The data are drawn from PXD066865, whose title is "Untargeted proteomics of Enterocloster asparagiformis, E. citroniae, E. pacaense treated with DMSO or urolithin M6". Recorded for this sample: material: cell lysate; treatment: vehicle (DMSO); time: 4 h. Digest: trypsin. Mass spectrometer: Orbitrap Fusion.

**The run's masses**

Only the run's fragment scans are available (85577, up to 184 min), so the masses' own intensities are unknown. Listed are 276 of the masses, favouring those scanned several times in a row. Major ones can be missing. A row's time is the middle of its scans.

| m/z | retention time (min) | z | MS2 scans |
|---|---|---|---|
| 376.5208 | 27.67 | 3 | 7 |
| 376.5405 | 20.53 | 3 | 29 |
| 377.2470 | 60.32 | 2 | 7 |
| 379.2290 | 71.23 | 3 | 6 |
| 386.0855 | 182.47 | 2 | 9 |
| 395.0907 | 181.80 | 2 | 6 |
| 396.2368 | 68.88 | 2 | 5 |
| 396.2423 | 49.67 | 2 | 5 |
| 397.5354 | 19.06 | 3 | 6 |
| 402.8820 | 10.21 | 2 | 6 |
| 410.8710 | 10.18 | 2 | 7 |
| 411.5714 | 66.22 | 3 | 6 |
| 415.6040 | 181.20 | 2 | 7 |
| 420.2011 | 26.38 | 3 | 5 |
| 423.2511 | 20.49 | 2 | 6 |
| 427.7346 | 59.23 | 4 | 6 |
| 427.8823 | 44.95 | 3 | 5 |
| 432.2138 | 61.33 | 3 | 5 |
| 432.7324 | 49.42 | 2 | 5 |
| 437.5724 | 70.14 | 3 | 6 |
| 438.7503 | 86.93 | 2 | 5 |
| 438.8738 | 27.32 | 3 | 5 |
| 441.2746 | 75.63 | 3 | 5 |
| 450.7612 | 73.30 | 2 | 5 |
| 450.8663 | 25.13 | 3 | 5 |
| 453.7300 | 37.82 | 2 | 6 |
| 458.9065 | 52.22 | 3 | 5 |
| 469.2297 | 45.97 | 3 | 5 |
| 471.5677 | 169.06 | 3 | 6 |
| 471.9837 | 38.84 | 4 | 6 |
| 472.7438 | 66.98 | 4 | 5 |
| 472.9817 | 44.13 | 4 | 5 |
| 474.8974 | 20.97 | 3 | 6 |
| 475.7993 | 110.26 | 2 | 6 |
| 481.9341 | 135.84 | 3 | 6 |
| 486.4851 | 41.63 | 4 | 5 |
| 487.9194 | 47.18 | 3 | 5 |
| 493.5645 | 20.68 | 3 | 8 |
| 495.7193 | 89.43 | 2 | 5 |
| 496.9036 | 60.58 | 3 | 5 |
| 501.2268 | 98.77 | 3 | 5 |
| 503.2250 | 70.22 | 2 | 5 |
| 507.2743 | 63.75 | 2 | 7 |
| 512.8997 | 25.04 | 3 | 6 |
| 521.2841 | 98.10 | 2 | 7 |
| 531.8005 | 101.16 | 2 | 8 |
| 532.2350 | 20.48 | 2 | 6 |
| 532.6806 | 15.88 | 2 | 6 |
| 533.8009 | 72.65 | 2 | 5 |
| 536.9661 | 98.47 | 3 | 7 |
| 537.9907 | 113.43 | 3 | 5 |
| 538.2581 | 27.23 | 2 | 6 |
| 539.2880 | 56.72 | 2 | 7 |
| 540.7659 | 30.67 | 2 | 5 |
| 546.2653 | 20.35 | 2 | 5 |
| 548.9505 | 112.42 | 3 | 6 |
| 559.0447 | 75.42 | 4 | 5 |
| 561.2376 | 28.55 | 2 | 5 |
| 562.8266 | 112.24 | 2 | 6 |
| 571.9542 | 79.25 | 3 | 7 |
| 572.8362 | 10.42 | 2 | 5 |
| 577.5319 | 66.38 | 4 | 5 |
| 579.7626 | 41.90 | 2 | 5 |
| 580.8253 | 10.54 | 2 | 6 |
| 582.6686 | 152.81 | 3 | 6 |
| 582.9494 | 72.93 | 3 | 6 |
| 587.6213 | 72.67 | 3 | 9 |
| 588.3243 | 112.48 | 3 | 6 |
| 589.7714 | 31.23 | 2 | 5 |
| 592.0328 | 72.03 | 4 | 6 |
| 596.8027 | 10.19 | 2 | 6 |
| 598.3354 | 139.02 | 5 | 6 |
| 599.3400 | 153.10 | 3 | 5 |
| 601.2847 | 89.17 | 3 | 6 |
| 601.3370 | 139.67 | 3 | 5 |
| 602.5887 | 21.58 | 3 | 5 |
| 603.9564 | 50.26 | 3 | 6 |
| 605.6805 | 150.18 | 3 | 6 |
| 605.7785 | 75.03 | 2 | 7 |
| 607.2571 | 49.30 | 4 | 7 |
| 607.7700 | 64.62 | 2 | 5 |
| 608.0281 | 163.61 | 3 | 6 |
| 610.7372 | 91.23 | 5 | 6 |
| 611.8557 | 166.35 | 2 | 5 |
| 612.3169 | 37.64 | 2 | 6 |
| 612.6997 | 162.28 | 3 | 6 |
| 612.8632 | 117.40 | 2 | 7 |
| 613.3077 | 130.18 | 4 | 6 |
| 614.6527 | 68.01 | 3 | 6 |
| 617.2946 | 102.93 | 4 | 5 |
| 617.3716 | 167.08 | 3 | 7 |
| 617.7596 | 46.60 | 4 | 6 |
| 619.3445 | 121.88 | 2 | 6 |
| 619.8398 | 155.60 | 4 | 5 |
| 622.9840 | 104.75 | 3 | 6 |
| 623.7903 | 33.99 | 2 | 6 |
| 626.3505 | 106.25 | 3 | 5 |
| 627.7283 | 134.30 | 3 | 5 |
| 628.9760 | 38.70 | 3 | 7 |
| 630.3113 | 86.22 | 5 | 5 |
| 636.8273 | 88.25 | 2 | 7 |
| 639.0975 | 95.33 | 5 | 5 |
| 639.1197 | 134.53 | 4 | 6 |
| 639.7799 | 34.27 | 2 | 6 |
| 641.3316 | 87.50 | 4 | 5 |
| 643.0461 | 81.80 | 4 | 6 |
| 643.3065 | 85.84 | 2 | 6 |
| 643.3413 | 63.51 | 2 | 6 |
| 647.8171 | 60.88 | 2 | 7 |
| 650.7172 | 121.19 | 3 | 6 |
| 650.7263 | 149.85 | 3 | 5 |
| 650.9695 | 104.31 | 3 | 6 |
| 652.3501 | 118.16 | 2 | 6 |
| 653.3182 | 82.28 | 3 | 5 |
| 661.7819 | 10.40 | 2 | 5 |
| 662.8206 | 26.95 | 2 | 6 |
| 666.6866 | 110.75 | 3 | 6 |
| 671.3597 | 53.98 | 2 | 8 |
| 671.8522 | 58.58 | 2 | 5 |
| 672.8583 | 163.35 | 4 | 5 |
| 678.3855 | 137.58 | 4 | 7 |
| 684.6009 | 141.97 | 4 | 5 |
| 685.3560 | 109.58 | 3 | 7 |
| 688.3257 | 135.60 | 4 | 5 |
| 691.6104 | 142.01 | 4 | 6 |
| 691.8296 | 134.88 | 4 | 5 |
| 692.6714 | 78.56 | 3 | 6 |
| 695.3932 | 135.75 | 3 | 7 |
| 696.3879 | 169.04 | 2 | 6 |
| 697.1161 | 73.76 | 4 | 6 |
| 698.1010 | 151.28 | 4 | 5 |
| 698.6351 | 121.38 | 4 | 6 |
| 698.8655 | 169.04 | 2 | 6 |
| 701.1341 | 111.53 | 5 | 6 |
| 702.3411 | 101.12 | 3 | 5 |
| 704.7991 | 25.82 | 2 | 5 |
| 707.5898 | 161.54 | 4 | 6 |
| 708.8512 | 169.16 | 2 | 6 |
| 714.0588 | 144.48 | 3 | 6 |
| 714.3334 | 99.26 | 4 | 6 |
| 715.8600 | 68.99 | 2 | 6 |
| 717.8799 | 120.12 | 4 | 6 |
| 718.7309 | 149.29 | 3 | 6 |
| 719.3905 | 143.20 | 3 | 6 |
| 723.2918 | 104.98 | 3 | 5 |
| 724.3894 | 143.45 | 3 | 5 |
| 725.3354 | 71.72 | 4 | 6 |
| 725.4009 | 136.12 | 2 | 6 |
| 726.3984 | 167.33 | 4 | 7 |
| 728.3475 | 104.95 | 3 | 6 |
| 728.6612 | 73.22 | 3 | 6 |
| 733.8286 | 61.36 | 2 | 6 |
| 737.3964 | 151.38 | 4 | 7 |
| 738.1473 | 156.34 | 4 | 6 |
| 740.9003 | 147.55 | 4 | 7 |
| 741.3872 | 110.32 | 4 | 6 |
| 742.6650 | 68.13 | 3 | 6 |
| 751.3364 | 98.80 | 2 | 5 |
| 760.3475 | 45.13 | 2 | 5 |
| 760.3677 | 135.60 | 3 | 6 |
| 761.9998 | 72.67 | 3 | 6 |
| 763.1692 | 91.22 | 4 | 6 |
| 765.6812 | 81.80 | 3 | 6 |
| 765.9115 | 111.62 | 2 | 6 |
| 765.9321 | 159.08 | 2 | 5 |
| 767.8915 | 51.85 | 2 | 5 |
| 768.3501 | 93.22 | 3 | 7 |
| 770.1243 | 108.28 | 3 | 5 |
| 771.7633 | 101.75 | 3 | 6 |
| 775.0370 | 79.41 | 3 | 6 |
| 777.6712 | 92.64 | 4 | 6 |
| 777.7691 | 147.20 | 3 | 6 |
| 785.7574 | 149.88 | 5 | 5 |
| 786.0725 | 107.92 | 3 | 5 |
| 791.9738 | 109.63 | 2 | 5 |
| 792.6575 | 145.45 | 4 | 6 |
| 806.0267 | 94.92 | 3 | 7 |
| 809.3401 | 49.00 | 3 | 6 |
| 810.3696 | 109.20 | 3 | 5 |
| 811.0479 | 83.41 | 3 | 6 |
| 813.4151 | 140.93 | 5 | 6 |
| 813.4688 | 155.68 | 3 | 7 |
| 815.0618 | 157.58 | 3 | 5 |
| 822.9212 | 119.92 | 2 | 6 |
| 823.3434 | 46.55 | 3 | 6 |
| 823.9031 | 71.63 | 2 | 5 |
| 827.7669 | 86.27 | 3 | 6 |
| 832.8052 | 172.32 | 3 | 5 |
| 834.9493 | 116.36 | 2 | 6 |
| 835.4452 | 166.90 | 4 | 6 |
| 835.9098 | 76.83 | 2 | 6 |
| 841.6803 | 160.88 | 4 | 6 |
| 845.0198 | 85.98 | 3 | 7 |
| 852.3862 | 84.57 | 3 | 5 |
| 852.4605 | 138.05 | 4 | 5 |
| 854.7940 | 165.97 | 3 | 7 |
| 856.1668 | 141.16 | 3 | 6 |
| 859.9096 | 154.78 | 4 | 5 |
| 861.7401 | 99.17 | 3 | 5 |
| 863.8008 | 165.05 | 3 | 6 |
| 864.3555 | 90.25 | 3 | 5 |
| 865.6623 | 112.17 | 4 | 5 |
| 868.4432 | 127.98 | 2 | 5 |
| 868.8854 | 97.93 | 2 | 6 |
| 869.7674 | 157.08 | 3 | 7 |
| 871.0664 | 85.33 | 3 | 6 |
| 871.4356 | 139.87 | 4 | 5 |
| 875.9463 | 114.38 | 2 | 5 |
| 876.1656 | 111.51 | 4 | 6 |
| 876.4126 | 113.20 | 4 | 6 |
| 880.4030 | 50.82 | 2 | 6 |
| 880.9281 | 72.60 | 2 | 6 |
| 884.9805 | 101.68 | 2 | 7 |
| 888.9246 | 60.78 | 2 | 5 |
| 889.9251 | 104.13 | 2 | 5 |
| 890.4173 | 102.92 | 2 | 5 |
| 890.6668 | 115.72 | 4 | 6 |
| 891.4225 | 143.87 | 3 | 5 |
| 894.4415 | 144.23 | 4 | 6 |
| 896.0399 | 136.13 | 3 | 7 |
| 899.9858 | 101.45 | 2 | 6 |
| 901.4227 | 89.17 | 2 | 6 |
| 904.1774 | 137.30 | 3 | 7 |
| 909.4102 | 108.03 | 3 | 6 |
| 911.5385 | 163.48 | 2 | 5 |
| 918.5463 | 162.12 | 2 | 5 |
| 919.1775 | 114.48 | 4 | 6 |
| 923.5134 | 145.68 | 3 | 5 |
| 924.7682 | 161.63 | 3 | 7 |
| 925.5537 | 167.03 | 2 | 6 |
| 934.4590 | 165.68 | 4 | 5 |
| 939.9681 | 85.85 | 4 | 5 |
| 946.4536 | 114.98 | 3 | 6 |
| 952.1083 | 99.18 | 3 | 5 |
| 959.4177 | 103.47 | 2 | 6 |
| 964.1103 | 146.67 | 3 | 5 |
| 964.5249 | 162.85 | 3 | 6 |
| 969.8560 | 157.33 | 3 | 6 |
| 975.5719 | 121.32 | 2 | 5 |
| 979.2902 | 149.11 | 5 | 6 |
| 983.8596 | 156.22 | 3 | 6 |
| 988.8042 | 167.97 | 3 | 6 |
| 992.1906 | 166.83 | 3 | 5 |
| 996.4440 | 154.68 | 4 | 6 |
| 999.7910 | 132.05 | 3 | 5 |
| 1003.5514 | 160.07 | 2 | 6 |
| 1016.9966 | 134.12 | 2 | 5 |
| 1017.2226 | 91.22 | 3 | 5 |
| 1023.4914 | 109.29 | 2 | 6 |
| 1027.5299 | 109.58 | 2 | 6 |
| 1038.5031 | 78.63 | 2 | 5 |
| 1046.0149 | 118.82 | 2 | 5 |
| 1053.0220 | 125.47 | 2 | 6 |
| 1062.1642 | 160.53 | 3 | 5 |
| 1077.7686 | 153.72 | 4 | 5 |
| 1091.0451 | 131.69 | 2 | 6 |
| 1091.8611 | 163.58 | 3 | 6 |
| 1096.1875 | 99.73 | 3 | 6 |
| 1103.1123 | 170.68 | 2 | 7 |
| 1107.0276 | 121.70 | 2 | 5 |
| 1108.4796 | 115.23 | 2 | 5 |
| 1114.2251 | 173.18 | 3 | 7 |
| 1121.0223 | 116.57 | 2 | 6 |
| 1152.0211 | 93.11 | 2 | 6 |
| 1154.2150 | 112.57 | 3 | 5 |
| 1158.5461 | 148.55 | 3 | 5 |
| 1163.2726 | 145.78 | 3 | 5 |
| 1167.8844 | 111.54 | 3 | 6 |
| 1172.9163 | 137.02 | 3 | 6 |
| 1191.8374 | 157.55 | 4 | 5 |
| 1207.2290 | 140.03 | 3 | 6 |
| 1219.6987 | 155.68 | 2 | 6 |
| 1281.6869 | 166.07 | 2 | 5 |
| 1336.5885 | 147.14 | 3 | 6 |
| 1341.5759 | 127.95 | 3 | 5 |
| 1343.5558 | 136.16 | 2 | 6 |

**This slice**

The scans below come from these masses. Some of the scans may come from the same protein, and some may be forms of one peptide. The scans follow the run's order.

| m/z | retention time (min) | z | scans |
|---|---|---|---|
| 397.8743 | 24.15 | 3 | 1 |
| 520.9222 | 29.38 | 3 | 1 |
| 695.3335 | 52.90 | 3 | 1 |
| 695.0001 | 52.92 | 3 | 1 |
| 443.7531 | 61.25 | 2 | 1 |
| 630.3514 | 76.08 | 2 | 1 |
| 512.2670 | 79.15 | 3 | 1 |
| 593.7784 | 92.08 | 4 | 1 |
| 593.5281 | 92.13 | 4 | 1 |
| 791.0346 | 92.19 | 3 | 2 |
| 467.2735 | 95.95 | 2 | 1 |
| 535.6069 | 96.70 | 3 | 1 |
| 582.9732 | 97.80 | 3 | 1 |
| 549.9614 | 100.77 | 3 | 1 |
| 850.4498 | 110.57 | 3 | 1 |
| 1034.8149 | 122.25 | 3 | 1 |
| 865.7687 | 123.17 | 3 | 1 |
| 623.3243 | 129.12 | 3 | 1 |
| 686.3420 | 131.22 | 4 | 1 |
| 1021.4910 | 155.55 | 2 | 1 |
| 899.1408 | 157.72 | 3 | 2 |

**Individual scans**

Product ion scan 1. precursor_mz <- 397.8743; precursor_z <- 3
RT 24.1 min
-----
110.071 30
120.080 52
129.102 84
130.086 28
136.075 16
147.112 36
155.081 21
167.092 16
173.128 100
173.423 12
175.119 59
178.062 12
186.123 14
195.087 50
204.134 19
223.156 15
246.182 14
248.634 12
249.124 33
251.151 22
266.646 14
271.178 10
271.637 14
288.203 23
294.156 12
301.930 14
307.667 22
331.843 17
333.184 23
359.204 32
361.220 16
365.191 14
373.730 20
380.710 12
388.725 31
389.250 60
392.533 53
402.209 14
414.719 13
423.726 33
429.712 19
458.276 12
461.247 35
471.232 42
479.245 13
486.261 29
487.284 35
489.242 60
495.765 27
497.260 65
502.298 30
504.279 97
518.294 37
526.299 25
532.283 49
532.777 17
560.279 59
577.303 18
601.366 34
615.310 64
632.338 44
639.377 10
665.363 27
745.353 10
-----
Marked peaks:
- y1, 175.119
- y2, 288.203
- y3, 389.250
- y4, 504.279
- y5, 632.338
- b4, 402.209
- b5, 489.242
- b6, 560.279
- y2-NH3, 271.178
- y3-H2O 2+, 186.123
- y4-H2O, 486.261
- y5-NH3, 615.310
- y5-H2O 2+, 307.667
- b5-H2O, 471.232
- b6-H2O 2+, 271.637
- a5, 461.247
- a6, 532.283
Suggested sequence: TRGSSAQDTIR
Certainty: firm, 99%

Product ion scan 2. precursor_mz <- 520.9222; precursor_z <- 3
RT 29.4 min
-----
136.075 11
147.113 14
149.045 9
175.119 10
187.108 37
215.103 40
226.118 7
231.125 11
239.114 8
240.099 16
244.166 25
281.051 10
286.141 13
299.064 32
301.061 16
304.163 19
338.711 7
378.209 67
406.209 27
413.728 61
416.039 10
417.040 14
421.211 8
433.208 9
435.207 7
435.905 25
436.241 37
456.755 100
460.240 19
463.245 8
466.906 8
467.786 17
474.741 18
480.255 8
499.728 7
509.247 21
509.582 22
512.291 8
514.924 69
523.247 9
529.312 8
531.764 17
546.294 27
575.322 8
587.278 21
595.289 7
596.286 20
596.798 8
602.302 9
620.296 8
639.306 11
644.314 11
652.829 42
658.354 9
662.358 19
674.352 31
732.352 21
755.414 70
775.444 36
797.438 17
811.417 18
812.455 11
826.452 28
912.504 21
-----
Marked peaks:
- y1, 175.119
- y2, 304.163
- y3, 433.208
- y4, 546.294
- y5, 674.352
- y6, 811.417
- y6 2+, 406.209
- y7 2+, 474.741
- y8 2+, 531.764
- y9 2+, 596.286
- y10 2+, 652.829
- y8-NH3 2+, 523.247
- y9-H2O 2+, 587.278
- y10-NH3 2+, 644.314
- b2-H2O, 239.114
- b2-NH3, 240.099
- b5-H2O, 595.289
- b6-H2O, 732.352
- b7-H2O 2+, 435.207
- b8-NH3 2+, 499.728
- b10-H2O 2+, 620.296
- p-H2O 3+, 514.924
Suggested sequence: QQIENHHQLEER
Certainty: firm, 99%
Probable co-eluting peptide: KHLSPYAPK, 2+, precursor 520.80. Ions: y1 147.113, y2 244.166, y5 575.322, y6 662.358, y7 775.444, b7 797.438, y8 912.504

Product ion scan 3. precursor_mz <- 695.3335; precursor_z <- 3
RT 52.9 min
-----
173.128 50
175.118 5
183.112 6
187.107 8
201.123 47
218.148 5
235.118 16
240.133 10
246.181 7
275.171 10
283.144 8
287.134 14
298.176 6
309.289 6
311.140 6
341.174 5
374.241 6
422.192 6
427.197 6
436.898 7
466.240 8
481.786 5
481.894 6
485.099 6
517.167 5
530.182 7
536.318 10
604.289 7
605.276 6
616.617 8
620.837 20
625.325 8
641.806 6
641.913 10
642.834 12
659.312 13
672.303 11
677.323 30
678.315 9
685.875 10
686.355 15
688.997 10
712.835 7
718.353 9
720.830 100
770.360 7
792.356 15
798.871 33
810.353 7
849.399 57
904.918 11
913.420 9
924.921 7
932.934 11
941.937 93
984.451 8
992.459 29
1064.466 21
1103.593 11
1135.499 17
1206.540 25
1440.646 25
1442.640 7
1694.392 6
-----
Marked peaks:
- y2, 246.181
- y3, 374.241
- y6, 677.323
- y7, 792.356
- y10, 1064.466
- y11, 1135.499
- y12, 1206.540
- y13 2+, 672.303
- y14, 1440.646
- y14 2+, 720.830
- y15 2+, 770.360
- y16 2+, 798.871
- y17 2+, 849.399
- y18 2+, 913.420
- y19 2+, 941.937
- y20 2+, 992.459
- b2, 201.123
- y18-NH3 2+, 904.918
- y19-H2O 2+, 932.934
- b2-H2O, 183.112
- b3-H2O, 240.133
- b7-H2O, 625.325
- b10-NH3 2+, 466.240
- a2, 173.128
- p-H2O 3+, 688.997
- internal-PH, 235.118
- internal-TGQ, 287.134
Suggested sequence: VTGQTGVPHAASNADC[+58.0055]AAQVK selected as M+1
Certainty: good, 90%

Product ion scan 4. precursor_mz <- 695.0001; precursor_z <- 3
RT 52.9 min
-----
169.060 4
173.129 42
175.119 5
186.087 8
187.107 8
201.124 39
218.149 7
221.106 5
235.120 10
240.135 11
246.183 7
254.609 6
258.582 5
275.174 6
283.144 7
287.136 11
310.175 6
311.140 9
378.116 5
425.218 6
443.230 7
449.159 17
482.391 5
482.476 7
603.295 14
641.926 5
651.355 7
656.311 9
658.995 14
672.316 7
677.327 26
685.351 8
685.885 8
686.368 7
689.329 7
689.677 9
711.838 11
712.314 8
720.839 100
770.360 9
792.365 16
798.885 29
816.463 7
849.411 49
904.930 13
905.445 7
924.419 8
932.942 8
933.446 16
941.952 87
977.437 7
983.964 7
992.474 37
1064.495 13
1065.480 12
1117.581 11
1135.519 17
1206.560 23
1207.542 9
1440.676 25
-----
Marked peaks:
- y2, 246.183
- y6, 677.327
- y7, 792.365
- y9, 977.437
- y10, 1064.495
- y11, 1135.519
- y12, 1206.560
- y13 2+, 672.316
- y14, 1440.676
- y14 2+, 720.839
- y15 2+, 770.360
- y16 2+, 798.885
- y17 2+, 849.411
- y19 2+, 941.952
- y20 2+, 992.474
- b2, 201.124
- y14-H2O 2+, 711.838
- y14-NH3 2+, 712.314
- y18-NH3 2+, 904.930
- y19-H2O 2+, 932.942
- y19-NH3 2+, 933.446
- y20-NH3 2+, 983.964
- b3-H2O, 240.135
- a2, 173.129
- p-NH3 3+, 689.329
- internal-PH, 235.120
- internal-TGQ, 287.136
Suggested sequence: VTGQTGVPHAASNADC[+58.0055]AAQVK
Certainty: good, 90%

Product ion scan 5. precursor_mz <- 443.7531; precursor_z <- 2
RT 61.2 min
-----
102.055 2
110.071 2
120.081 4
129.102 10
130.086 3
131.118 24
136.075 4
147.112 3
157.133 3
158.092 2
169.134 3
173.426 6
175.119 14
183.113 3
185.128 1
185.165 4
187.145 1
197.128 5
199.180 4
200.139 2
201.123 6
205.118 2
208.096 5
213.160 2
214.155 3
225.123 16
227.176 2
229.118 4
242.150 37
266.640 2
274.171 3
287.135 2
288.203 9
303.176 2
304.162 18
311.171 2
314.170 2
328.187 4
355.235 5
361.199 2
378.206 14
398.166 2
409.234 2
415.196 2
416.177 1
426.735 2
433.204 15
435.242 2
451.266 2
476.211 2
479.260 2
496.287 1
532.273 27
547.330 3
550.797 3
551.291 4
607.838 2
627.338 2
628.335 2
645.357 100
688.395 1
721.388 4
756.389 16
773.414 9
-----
Marked peaks:
- y1, 175.119
- y2, 304.162
- y3, 433.204
- y4, 532.273
- y4 2+, 266.640
- y5, 645.357
- y6, 773.414
- b2, 242.150
- b3, 355.235
- y1-NH3, 158.092
- y2-NH3, 287.135
- y3-H2O, 415.196
- y3-NH3, 416.177
- y5-NH3, 628.335
- y6-NH3, 756.389
- y6-H2O 2+, 378.206
- b2-NH3, 225.123
- a2, 214.155
- p-NH3 2+, 435.242
- internal-LV-CO, 185.165
- internal-VE-CO, 201.123
- internal-LV, 213.160
- internal-VE, 229.118
- imm E, 102.055
Suggested sequence: LQLVEER
Certainty: firm, 99%

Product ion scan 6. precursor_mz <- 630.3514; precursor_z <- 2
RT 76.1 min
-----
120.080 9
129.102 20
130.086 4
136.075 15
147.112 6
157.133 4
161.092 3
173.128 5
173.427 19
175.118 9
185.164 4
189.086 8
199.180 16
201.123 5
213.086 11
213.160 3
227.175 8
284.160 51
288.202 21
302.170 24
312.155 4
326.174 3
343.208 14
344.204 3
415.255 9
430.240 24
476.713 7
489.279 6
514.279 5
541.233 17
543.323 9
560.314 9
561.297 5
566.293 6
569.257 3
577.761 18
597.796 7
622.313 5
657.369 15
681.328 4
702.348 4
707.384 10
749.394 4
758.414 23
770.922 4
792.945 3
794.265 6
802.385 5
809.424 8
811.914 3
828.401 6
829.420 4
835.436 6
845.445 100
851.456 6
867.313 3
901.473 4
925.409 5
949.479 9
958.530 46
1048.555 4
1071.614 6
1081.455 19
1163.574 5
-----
Marked peaks:
- y1, 175.118
- y3, 343.208
- y4, 430.240
- y5, 543.323
- y6, 657.369
- y7, 758.414
- y8, 845.445
- y9, 958.530
- y10, 1071.614
- b2, 189.086
- b3, 302.170
- b4, 415.255
- b3-H2O, 284.160
- a2, 161.092
- internal-IS-CO, 173.128
- internal-II-CO, 199.180
- internal-IS, 201.123
- internal-II, 227.175
Suggested sequence: STIISTNLSPAR
Certainty: firm, 99%

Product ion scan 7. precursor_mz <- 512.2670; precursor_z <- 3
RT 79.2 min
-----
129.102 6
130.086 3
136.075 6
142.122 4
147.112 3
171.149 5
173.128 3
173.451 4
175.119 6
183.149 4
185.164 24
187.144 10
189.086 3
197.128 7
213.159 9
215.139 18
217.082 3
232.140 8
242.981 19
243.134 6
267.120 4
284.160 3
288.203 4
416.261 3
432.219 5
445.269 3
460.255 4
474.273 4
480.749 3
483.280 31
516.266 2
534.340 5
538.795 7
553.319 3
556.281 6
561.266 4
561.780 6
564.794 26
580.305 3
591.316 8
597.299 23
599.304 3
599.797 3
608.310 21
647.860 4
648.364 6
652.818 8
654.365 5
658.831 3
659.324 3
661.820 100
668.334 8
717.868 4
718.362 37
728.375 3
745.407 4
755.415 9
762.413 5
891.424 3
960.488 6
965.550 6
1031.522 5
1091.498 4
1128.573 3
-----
Marked peaks:
- y1, 175.119
- y2, 232.140
- y4, 432.219
- y5, 561.266
- y9 2+, 561.780
- y10 2+, 597.299
- y11 2+, 661.820
- y12 2+, 718.362
- b2, 213.159
- y11-H2O 2+, 652.818
- a2, 185.164
- internal-LE-CO, 215.139
- internal-LE, 243.134
- imm Y, 136.075
Suggested sequence: VLEAYRELEAEGR
Certainty: firm, 99%

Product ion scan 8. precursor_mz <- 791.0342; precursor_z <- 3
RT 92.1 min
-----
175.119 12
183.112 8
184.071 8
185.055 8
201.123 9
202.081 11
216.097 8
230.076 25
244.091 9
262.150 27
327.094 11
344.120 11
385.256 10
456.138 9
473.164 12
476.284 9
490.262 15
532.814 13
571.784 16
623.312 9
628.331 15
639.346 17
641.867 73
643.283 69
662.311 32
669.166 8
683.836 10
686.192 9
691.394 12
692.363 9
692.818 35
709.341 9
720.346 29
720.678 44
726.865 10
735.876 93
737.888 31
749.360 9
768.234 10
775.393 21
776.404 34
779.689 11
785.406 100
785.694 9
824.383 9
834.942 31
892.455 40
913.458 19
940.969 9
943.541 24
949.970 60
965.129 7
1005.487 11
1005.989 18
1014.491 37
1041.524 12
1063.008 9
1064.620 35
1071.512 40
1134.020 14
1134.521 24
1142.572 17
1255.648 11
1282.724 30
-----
Marked peaks:
- y1, 175.119
- y4, 476.284
- y5, 639.346
- y6, 776.404
- y7, 913.458
- y8, 1041.524
- y9, 1142.572
- y9 2+, 571.784
- y10, 1255.648
- y10 2+, 628.331
- y11 2+, 692.363
- y12 2+, 735.876
- y13 2+, 785.406
- y14 2+, 834.942
- y15 2+, 892.455
- y16 2+, 949.970
- y17 2+, 1014.491
- y18 2+, 1071.512
- b2, 230.076
- b3, 344.120
- b4, 473.164
- y12-H2O 2+, 726.865
- y16-H2O 2+, 940.969
- y17-H2O 2+, 1005.487
- y17-NH3 2+, 1005.989
- y18-NH3 2+, 1063.008
- b3-NH3, 327.094
- b4-NH3, 456.138
- b6-NH3, 686.192
- a2, 202.081
- internal-SI-H2O, 183.112
- internal-SI, 201.123
- internal-SQ, 216.097
- internal-NE, 244.091
Suggested sequence: NDNEDDVVSQLTQHHYSITR
Certainty: firm, 99%

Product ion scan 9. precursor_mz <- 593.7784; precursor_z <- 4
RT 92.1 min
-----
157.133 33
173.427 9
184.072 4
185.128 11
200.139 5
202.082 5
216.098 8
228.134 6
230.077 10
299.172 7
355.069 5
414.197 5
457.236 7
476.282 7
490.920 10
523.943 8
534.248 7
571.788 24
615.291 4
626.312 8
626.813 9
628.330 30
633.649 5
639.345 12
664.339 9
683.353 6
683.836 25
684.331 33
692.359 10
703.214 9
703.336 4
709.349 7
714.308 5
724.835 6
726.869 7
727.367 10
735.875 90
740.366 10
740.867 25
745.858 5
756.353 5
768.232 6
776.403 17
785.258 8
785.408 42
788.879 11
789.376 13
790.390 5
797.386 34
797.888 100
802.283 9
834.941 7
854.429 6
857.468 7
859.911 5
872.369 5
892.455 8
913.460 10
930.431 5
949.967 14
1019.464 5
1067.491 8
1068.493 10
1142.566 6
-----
Marked peaks:
- y4, 476.282
- y5, 639.345
- y6, 776.403
- y7, 913.460
- y7 2+, 457.236
- y9, 1142.566
- y9 2+, 571.788
- y10 2+, 628.330
- y11 2+, 692.359
- y12 2+, 735.875
- y12 3+, 490.920
- y13 2+, 785.408
- y13 3+, 523.943
- y14 2+, 834.941
- y15 2+, 892.455
- y16 2+, 949.967
- y16 3+, 633.649
- b2, 230.077
- b6, 703.214
- b7, 802.283
- y11-H2O 2+, 683.353
- y12-H2O 2+, 726.869
- y12-NH3 2+, 727.367
- b7-NH3, 785.258
- a2, 202.082
- internal-SQ, 216.098
Suggested sequence: NDNEDDVVSQLTQHHYSITR selected as M+1
Certainty: firm, 99%

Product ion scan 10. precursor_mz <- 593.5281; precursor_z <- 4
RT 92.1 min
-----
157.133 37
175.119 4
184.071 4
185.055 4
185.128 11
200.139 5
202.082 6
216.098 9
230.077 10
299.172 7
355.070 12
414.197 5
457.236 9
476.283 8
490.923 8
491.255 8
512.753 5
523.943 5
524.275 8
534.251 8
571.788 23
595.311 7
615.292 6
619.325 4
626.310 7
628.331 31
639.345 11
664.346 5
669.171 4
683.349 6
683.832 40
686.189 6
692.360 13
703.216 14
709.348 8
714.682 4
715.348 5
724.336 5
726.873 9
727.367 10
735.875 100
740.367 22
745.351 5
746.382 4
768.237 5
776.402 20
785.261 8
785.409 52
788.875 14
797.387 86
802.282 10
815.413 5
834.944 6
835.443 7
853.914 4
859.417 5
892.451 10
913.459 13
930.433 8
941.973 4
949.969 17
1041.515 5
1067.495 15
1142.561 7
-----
Same neutral mass as scan 8, in a different charge state and at about the same time. Recurring here: scan 8's y9 2+, y10 2+, y11 2+, y12 2+, y13 2+, y14 2+, y15 2+ and y16 2+.
Marked peaks:
- y1, 175.119
- y4, 476.283
- y5, 639.345
- y6, 776.402
- y7, 913.459
- y7 2+, 457.236
- y8, 1041.515
- y9, 1142.561
- y9 2+, 571.788
- y10 2+, 628.331
- y11 2+, 692.360
- y12 2+, 735.875
- y12 3+, 490.923
- y13 2+, 785.409
- y13 3+, 523.943
- y14 2+, 834.944
- y15 2+, 892.451
- y15 3+, 595.311
- y16 2+, 949.969
- y18 3+, 714.682
- b2, 230.077
- b6, 703.216
- b7, 802.282
- y8-NH3 2+, 512.753
- y10-H2O 2+, 619.325
- y11-H2O 2+, 683.349
- y12-H2O 2+, 726.873
- y12-NH3 2+, 727.367
- b6-NH3, 686.189
- b7-NH3, 785.261
- a2, 202.082
- internal-SQ, 216.098
- y12 3+ 13C, 491.255
- y13 3+ 13C, 524.275
- y14 2+ 13C, 835.443
Suggested sequence: NDNEDDVVSQLTQHHYSITR
Certainty: firm, 99%
Probable co-eluting peptide: ALNLDAIHDTVHEMAK, 3+, precursor 593.30. Ions: b2 185.128, b3 299.172, y5 615.292, y7 815.413, y8 930.433, y9 1067.495

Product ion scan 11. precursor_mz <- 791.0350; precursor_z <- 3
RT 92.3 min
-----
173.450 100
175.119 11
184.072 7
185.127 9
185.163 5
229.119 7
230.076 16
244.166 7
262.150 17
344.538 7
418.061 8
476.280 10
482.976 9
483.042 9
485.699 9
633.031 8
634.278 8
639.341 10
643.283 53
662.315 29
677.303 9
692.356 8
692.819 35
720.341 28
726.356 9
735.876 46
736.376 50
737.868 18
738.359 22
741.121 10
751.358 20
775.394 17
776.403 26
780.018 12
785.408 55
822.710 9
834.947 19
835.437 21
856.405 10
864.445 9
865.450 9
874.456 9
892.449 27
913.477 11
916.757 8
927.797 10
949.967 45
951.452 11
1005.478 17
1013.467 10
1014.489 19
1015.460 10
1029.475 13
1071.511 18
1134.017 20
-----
Same neutral mass as scan 10, in a different charge state and at about the same time. Shared peaks include scan 10's y6, y7, y11 2+, y12 2+, y13 2+, y14 2+, y15 2+ and y16 2+.
Marked peaks:
- y1, 175.119
- y4, 476.280
- y5, 639.341
- y6, 776.403
- y7, 913.477
- y11 2+, 692.356
- y12 2+, 735.876
- y13 2+, 785.408
- y14 2+, 834.947
- y15 2+, 892.449
- y16 2+, 949.967
- y17 2+, 1014.489
- y18 2+, 1071.511
- b2, 230.076
- y17-H2O 2+, 1005.478
- y12 2+ 13C, 736.376
Suggested sequence: NDNEDDVVSQLTQHHYSITR
Certainty: firm, 99%

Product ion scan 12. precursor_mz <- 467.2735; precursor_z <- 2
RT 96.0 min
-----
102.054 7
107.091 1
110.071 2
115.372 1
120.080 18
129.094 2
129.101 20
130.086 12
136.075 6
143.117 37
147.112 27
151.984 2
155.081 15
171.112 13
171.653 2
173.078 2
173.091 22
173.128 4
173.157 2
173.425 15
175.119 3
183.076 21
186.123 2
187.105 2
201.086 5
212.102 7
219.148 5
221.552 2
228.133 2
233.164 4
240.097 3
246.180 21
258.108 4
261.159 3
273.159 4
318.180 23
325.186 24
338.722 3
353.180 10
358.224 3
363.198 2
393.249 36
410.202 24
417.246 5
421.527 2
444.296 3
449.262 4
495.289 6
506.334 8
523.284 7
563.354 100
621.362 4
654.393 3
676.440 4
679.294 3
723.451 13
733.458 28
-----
Marked peaks:
- y1, 147.112
- y2, 246.180
- y3, 393.249
- y4, 506.334
- y5, 563.354
- y6, 676.440
- y6 2+, 338.722
- y7, 733.458
- b2, 201.086
- b3, 258.108
- y1-H2O, 129.101
- y1-NH3, 130.086
- b2-H2O, 183.076
- b3-H2O, 240.097
- b4-H2O, 353.180
- b5-H2O, 410.202
- b6-H2O, 523.284
- a1, 102.054
- a2, 173.091
- internal-GL-CO, 143.117
- internal-GL, 171.112
- internal-GLG, 228.133
- internal-IF-CO, 233.164
- internal-IF, 261.159
- internal-GIF, 318.180
- internal-GIFV, 417.246
- imm F, 120.080
Suggested sequence: EAGLGIFVK
Certainty: firm, 99%

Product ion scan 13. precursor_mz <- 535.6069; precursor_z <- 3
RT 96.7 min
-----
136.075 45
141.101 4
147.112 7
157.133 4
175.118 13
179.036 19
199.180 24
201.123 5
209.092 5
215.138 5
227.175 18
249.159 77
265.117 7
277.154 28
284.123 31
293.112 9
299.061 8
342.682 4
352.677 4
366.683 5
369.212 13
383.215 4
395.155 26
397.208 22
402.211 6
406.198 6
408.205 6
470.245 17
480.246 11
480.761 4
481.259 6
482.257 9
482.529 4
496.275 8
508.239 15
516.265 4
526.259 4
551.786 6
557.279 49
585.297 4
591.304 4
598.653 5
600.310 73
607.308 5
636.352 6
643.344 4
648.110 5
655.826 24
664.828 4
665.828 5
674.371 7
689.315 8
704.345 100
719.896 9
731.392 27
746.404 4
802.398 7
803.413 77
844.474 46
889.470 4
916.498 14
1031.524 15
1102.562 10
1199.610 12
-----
Marked peaks:
- y1, 175.118
- y3, 383.215
- y4, 470.245
- y5, 557.279
- y6, 704.345
- y6 2+, 352.677
- y7, 803.413
- y7 2+, 402.211
- y8, 916.498
- y9, 1031.524
- y9 2+, 516.265
- y10, 1102.562
- y10 2+, 551.786
- y11, 1199.610
- y11 2+, 600.310
- y12 2+, 664.828
- b2, 277.154
- b3, 406.198
- b6, 689.315
- b7, 802.398
- y11-H2O 2+, 591.304
- y12-H2O 2+, 655.826
- a2, 249.159
- internal-YE-CO, 265.117
- internal-PAD, 284.123
- internal-YE, 293.112
- internal-PADI, 397.208
- internal-PADIV, 496.275
- internal-PADIVF, 643.344
- imm Y, 136.075
Suggested sequence: IYEPADIVFSSAHR
Certainty: firm, 99%

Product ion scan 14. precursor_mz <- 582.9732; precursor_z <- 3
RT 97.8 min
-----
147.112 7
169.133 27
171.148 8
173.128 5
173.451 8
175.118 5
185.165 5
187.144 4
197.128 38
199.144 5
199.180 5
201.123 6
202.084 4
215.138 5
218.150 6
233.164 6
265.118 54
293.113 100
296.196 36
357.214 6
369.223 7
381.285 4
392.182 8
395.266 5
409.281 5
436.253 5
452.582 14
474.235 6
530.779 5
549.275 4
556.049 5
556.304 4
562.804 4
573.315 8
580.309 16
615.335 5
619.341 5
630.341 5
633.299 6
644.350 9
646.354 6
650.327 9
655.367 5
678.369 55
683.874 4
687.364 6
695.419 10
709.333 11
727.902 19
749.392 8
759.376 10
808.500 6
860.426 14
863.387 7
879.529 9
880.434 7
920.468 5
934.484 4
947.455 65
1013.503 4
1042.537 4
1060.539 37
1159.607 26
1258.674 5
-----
Marked peaks:
- y1, 147.112
- y2, 218.150
- y4, 436.253
- y5, 573.315
- y6, 644.350
- y7, 759.376
- y8, 860.426
- y9, 947.455
- y9 2+, 474.235
- y10, 1060.539
- y10 2+, 530.779
- y11, 1159.607
- y11 2+, 580.309
- y12, 1258.674
- y13 2+, 678.369
- y13 3+, 452.582
- y14 2+, 727.902
- b2, 293.113
- b3, 392.182
- b6, 687.364
- y2-NH3, 201.123
- y10-H2O, 1042.537
- a2, 265.118
- internal-VP-CO, 169.133
- internal-VV-CO, 171.148
- internal-VP, 197.128
- internal-VV, 199.144
- internal-VPV, 296.196
- internal-VPVV, 395.266
- internal-PVVI, 409.281
Suggested sequence: YEVPVVISTDAHFAAK
Certainty: firm, 99%

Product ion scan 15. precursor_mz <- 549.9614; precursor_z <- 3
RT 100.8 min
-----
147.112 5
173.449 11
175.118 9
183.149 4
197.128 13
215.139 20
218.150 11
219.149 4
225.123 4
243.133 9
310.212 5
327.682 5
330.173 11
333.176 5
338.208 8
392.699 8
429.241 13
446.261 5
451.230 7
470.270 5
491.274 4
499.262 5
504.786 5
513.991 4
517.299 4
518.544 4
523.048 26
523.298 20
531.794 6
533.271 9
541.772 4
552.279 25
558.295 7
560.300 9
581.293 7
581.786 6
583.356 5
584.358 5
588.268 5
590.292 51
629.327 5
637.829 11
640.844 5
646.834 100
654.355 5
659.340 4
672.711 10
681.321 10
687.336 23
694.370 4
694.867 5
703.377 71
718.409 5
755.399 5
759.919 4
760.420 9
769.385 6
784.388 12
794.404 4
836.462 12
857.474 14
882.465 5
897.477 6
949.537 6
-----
Marked peaks:
- y1, 175.118
- y3, 451.230
- y4, 552.279
- y5, 681.321
- y6, 794.404
- y8 2+, 533.271
- y9 2+, 590.292
- y10 2+, 646.834
- y11 2+, 703.377
- y12 2+, 759.919
- b2, 243.133
- y10-H2O 2+, 637.829
- y11-H2O 2+, 694.370
- y11-NH3 2+, 694.867
- b2-H2O, 225.123
- b3-H2O, 338.208
- b7-H2O, 836.462
- a2, 215.139
- internal-LNRD, 499.262
Suggested sequence: ELILNRDLETFER
Certainty: firm, 99%

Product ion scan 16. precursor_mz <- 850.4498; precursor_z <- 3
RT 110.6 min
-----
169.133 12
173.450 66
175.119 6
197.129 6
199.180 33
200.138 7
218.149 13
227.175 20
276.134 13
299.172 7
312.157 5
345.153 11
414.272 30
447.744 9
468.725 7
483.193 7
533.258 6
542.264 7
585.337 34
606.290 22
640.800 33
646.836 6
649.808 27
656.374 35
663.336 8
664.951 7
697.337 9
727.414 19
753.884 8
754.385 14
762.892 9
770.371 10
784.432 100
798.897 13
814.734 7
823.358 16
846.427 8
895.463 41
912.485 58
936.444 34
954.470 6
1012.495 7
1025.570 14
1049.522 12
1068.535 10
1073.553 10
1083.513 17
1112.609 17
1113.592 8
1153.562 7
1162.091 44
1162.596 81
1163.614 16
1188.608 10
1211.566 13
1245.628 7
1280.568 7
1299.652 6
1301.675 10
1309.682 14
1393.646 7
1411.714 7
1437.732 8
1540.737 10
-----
Marked peaks:
- y2, 218.149
- y4, 414.272
- y6, 585.337
- y7, 656.374
- y8, 727.414
- y9, 784.432
- y10, 912.485
- y11, 1025.570
- y12, 1112.609
- y23 2+, 1162.091
- b2, 227.175
- b7, 754.385
- b10, 1049.522
- b11, 1162.596
- b12, 1309.682
- b13, 1437.732
- b14 2+, 762.892
- b21 2+, 1068.535
- y2-H2O, 200.138
- y10-NH3, 895.463
- y19-NH3 2+, 954.470
- y23-NH3 2+, 1153.562
- b14-H2O 2+, 753.884
- a2, 199.180
- internal-PV-CO, 169.133
- internal-PV, 197.129
- internal-FQ, 276.134
- internal-LQG, 299.172
- internal-PVD, 312.157
Suggested sequence: ILPVDSEHSAIFQSLQGAAGNPVAK
Certainty: firm, 99%

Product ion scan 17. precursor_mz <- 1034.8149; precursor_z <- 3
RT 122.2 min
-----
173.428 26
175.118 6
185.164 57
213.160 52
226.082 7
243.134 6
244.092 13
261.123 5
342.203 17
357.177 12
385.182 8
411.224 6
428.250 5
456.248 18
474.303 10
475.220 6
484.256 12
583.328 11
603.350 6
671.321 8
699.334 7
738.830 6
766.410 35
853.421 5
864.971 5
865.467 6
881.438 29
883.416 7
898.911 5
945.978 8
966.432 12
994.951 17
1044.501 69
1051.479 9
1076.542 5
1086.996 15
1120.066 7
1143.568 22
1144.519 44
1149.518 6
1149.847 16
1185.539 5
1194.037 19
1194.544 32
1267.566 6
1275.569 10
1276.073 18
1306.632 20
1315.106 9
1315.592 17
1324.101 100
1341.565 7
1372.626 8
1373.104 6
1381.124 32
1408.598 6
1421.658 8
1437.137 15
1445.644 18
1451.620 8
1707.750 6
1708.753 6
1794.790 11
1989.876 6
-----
Marked peaks:
- y1, 175.118
- y4, 474.303
- y5, 603.350
- y6, 766.410
- y7, 881.438
- y8, 1044.501
- y9, 1143.568
- y10, 1306.632
- y11, 1421.658
- y14, 1707.750
- y15, 1794.790
- y16 2+, 966.432
- y18 2+, 1051.479
- y19 2+, 1086.996
- y20 2+, 1144.519
- y21 2+, 1194.037
- y22 2+, 1275.569
- y23 2+, 1324.101
- y24 2+, 1381.124
- y25 2+, 1445.644
- b2, 213.160
- b3, 342.203
- b4, 456.248
- b17 2+, 898.911
- y21-NH3 2+, 1185.539
- y23-H2O 2+, 1315.106
- y23-NH3 2+, 1315.592
- y25-NH3 2+, 1437.137
- b6-NH3, 699.334
- a2, 185.164
- a4, 428.250
- internal-EN-H2O, 226.082
- internal-LE, 243.134
- internal-EN, 244.092
- internal-PY, 261.123
- internal-LEN, 357.177
- internal-PYVD, 475.220
- y21 2+ 13C, 1194.544
- y22 2+ 13C, 1276.073
- y14 13C, 1708.753
Suggested sequence: VLENPYVDALGHSGNDDYVYDYETVVR
Certainty: firm, 99%

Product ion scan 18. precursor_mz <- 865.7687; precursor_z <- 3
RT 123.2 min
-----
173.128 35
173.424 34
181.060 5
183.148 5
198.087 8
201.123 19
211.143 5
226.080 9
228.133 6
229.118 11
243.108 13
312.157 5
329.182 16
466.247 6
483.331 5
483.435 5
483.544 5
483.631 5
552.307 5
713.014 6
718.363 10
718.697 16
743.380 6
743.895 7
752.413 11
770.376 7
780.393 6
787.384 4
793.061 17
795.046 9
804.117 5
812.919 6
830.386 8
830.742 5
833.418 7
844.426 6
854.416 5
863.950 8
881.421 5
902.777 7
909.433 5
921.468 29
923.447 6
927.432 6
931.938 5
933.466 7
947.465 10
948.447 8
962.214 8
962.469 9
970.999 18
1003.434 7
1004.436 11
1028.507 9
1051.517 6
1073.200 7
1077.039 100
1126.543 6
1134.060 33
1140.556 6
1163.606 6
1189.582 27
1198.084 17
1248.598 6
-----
Marked peaks:
- y4, 552.307
- y12 2+, 743.380
- y14 2+, 863.950
- y15 2+, 921.468
- y16 2+, 970.999
- y17 2+, 1028.507
- y18 2+, 1077.039
- y19 2+, 1134.060
- y20 2+, 1198.084
- b2, 201.123
- b3, 329.182
- y20-NH3 2+, 1189.582
- b3-NH3, 312.157
- a2, 173.128
- internal-VQ, 228.133
- internal-QN, 243.108
Suggested sequence: TVQNPDVDQILAAERETYEYIK
Certainty: good, 90%

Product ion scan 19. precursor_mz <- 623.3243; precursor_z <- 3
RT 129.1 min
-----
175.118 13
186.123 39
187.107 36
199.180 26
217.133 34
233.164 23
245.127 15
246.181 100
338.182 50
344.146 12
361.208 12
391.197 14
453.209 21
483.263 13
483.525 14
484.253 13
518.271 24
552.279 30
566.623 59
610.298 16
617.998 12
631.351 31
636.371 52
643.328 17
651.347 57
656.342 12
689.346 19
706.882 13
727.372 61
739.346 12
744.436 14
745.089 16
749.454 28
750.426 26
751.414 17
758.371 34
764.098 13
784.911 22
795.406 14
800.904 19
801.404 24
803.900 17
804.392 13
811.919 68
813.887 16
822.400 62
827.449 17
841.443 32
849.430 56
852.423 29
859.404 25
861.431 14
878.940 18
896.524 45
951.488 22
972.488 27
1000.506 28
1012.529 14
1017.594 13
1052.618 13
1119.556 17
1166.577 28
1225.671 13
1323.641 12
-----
Marked peaks:
- y4, 610.298
- y5, 739.346
- y6, 852.423
- y7, 951.488
- y9, 1166.577
- y12 2+, 727.372
- y13 2+, 800.904
- y14 2+, 849.430
- y14 3+, 566.623
- b15 2+, 861.431
- b5-H2O, 484.253
- y13 2+ 13C, 801.404
Suggested sequence: AVPFSSISQVLEHYYK
Certainty: firm, 99%

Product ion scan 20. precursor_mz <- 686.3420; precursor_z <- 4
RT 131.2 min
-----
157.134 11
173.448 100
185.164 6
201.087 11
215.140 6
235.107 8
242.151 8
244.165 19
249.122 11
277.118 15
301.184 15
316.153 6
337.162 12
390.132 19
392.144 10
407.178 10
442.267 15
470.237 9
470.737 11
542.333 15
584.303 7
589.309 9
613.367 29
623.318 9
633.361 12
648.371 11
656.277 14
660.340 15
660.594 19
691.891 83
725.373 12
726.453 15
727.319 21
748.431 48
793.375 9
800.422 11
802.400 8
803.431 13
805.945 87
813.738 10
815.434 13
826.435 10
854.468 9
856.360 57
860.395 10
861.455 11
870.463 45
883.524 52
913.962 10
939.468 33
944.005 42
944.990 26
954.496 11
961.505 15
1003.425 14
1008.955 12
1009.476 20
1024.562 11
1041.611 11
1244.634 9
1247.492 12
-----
Marked peaks:
- y2, 244.165
- y3, 301.184
- y5, 542.333
- y6, 613.367
- y7, 726.453
- y12 2+, 648.371
- y13 2+, 691.891
- y14 2+, 748.431
- y15 2+, 805.945
- y16 2+, 870.463
- y17 2+, 944.005
- b3, 337.162
- b6, 656.277
- b7, 727.319
- b8, 856.360
- b9, 1003.425
- b11, 1247.492
- b18 2+, 1008.955
- y16-H2O 2+, 861.455
- internal-AE, 201.087
- internal-QL, 242.151
- internal-EF-CO, 249.122
- internal-EF, 277.118
- internal-FED, 392.144
Suggested sequence: AHQFGDAEFEDISDRVAQLALQGPK
Certainty: firm, 99%

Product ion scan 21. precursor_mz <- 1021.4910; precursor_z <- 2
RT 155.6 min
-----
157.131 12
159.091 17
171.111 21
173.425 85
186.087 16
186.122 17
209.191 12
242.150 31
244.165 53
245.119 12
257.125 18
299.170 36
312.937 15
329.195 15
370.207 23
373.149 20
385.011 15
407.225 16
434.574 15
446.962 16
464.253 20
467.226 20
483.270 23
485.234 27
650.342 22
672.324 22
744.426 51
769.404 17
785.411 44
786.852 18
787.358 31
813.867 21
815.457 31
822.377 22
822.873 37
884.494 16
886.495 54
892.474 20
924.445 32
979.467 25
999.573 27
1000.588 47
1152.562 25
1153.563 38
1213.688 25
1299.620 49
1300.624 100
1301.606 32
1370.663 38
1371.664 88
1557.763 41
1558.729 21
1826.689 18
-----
Marked peaks:
- y2, 244.165
- y3, 407.225
- y4, 464.253
- y6, 650.342
- y8, 892.474
- y10, 1152.562
- y11, 1299.620
- y12, 1370.663
- b2, 171.111
- b3, 299.170
- b4, 370.207
- b5, 485.234
- b5-H2O, 467.226
- internal-GQA, 257.125
- internal-ADW, 373.149
- imm W, 159.091
- y10 13C, 1153.563
- y11 13C, 1300.624
- y12 13C, 1371.664
Suggested sequence: IGQADWAFEMLESVGYPK selected as M+1
Certainty: firm, 99%

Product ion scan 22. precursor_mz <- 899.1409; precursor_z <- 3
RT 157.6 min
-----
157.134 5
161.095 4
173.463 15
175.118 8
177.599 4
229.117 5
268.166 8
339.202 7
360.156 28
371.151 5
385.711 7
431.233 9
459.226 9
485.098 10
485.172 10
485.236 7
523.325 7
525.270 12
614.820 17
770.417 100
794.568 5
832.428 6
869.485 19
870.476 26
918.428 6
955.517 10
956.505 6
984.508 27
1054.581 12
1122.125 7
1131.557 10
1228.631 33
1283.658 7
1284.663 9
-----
Marked peaks:
- y1, 175.118
- y7, 770.417
- y7 2+, 385.711
- y8, 869.485
- y9, 984.508
- y10, 1131.557
- y11, 1228.631
- y11 2+, 614.820
- b4, 339.202
- b6, 523.325
- b10, 955.517
- b11, 1054.581
- a2, 157.134
- internal-LD, 229.117
- internal-PGL, 268.166
- internal-PFD, 360.156
- internal-PFDV, 459.226
Suggested sequence: IAPGLAADFVVLDANPFDVPANELAR
Certainty: good, 90%

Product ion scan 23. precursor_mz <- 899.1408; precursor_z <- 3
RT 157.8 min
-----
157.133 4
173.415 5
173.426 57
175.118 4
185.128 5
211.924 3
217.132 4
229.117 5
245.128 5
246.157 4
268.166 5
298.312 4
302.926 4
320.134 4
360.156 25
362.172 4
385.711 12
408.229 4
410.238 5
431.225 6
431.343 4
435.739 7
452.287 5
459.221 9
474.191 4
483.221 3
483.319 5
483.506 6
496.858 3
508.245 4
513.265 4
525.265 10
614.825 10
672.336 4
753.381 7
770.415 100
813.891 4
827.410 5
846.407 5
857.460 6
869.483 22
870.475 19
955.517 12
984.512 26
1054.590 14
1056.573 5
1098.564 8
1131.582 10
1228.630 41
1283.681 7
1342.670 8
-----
Same precursor as scan 22 and at about the same time. Shared peaks include scan 22's y1, y7, y7 2+, y8, y9, y10, y11 and y11 2+.
Marked peaks:
- y1, 175.118
- y2, 246.157
- y7, 770.415
- y7 2+, 385.711
- y8, 869.483
- y9, 984.512
- y10, 1131.582
- y11, 1228.630
- y11 2+, 614.825
- y12, 1342.670
- b2, 185.128
- b5, 452.287
- b10, 955.517
- b11, 1054.590
- y7-NH3, 753.381
- a2, 157.133
- internal-PF-CO, 217.132
- internal-LD, 229.117
- internal-PF, 245.128
- internal-PGL, 268.166
- internal-PFD, 360.156
- internal-DFV, 362.172
- internal-PGLAA, 410.238
- internal-PFDV, 459.221
- internal-PANEL, 525.265
Suggested sequence: IAPGLAADFVVLDANPFDVPANELAR
Certainty: good, 90%

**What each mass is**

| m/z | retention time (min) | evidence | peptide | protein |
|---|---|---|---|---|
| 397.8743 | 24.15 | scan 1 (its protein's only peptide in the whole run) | TRGSSAQDTIR | Nucleoside kinase (A0AA41K6K7) (rests on one peptide) |
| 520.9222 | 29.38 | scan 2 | QQIENHHQLEER | AAA family ATPase (A0A3E2VJV2) |
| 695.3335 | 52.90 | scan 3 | VTGQTGVPHAASNADC[+58.0055]AAQVK selected as M+1 | proC |
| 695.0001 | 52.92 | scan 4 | VTGQTGVPHAASNADC[+58.0055]AAQVK | proC |
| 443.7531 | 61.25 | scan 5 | LQLVEER | proC |
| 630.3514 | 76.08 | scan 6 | STIISTNLSPAR | AAA family ATPase (A0A3E2VJV2) |
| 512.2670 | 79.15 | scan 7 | VLEAYRELEAEGR | Amidohydrolase (A0ABV1DDZ6) |
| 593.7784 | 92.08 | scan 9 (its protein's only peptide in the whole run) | NDNEDDVVSQLTQHHYSITR selected as M+1 | Transcriptional regulator (C0D057) (rests on one peptide) |
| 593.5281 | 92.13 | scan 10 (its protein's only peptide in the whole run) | NDNEDDVVSQLTQHHYSITR | Transcriptional regulator (C0D057) (rests on one peptide) |
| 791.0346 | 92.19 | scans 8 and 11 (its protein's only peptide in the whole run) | NDNEDDVVSQLTQHHYSITR | Transcriptional regulator (C0D057) (rests on one peptide) |
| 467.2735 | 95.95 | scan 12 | EAGLGIFVK | gcvT |
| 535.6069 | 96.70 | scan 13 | IYEPADIVFSSAHR | proC |
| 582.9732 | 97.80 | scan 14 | YEVPVVISTDAHFAAK | Putative hydrolase (C0CX67) |
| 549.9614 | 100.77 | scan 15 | ELILNRDLETFER | Putative hydrolase (C0CX67) |
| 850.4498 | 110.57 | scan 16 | ILPVDSEHSAIFQSLQGAAGNPVAK | dxr |
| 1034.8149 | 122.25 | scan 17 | VLENPYVDALGHSGNDDYVYDYETVVR | Putative hydrolase (C0CX67) |
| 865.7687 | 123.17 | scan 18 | TVQNPDVDQILAAERETYEYIK | dxr |
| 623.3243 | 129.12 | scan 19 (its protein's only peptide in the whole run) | AVPFSSISQVLEHYYK | FbpA (rests on one peptide) |
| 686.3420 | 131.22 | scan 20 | AHQFGDAEFEDISDRVAQLALQGPK | gcvT |
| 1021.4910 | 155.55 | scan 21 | IGQADWAFEMLESVGYPK selected as M+1 | Putative hydrolase (C0CX67) |
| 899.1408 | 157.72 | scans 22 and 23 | IAPGLAADFVVLDANPFDVPANELAR | Amidohydrolase (A0ABV1DDZ6) |

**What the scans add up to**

- Scans 2 and 6: 2 peptides of AAA family ATPase (ABID13_003904, A0A3E2VJV2, Enterocloster citroniae). These scans cover residues 18-29 and 283-294 of its 326 residues.
- Scans 3, 4, 5 and 13: 3 peptides of Pyrroline-5-carboxylate reductase (proC, C0CX88, [Clostridium] asparagiforme). These scans cover residues 23-36, 42-62 and 155-161 of its 265 residues.
- Scans 7, 22 and 23: 2 peptides of Amidohydrolase (WMQ36_26880, A0ABV1DDZ6, Enterocloster hominis). These scans cover residues 239-251 and 497-522 of its 540 residues.
- Scans 12 and 20: 2 peptides of Aminomethyltransferase (gcvT, A0AA41FFV4, Enterocloster citroniae). These scans cover residues 135-159 and 261-269 of its 368 residues.
- Scans 14, 15, 17 and 21: 4 peptides of Putative hydrolase (CLOSTASPAR_01588, C0CX67, [Clostridium] asparagiforme). These scans cover residues 140-166 and 202-248 of its 258 residues.
- Scans 16 and 18: 2 peptides of 1-deoxy-D-xylulose 5-phosphate reductoisomerase (dxr, C0D0F2, [Clostridium] asparagiforme). These scans cover residues 43-67 and 256-277 of its 283 residues.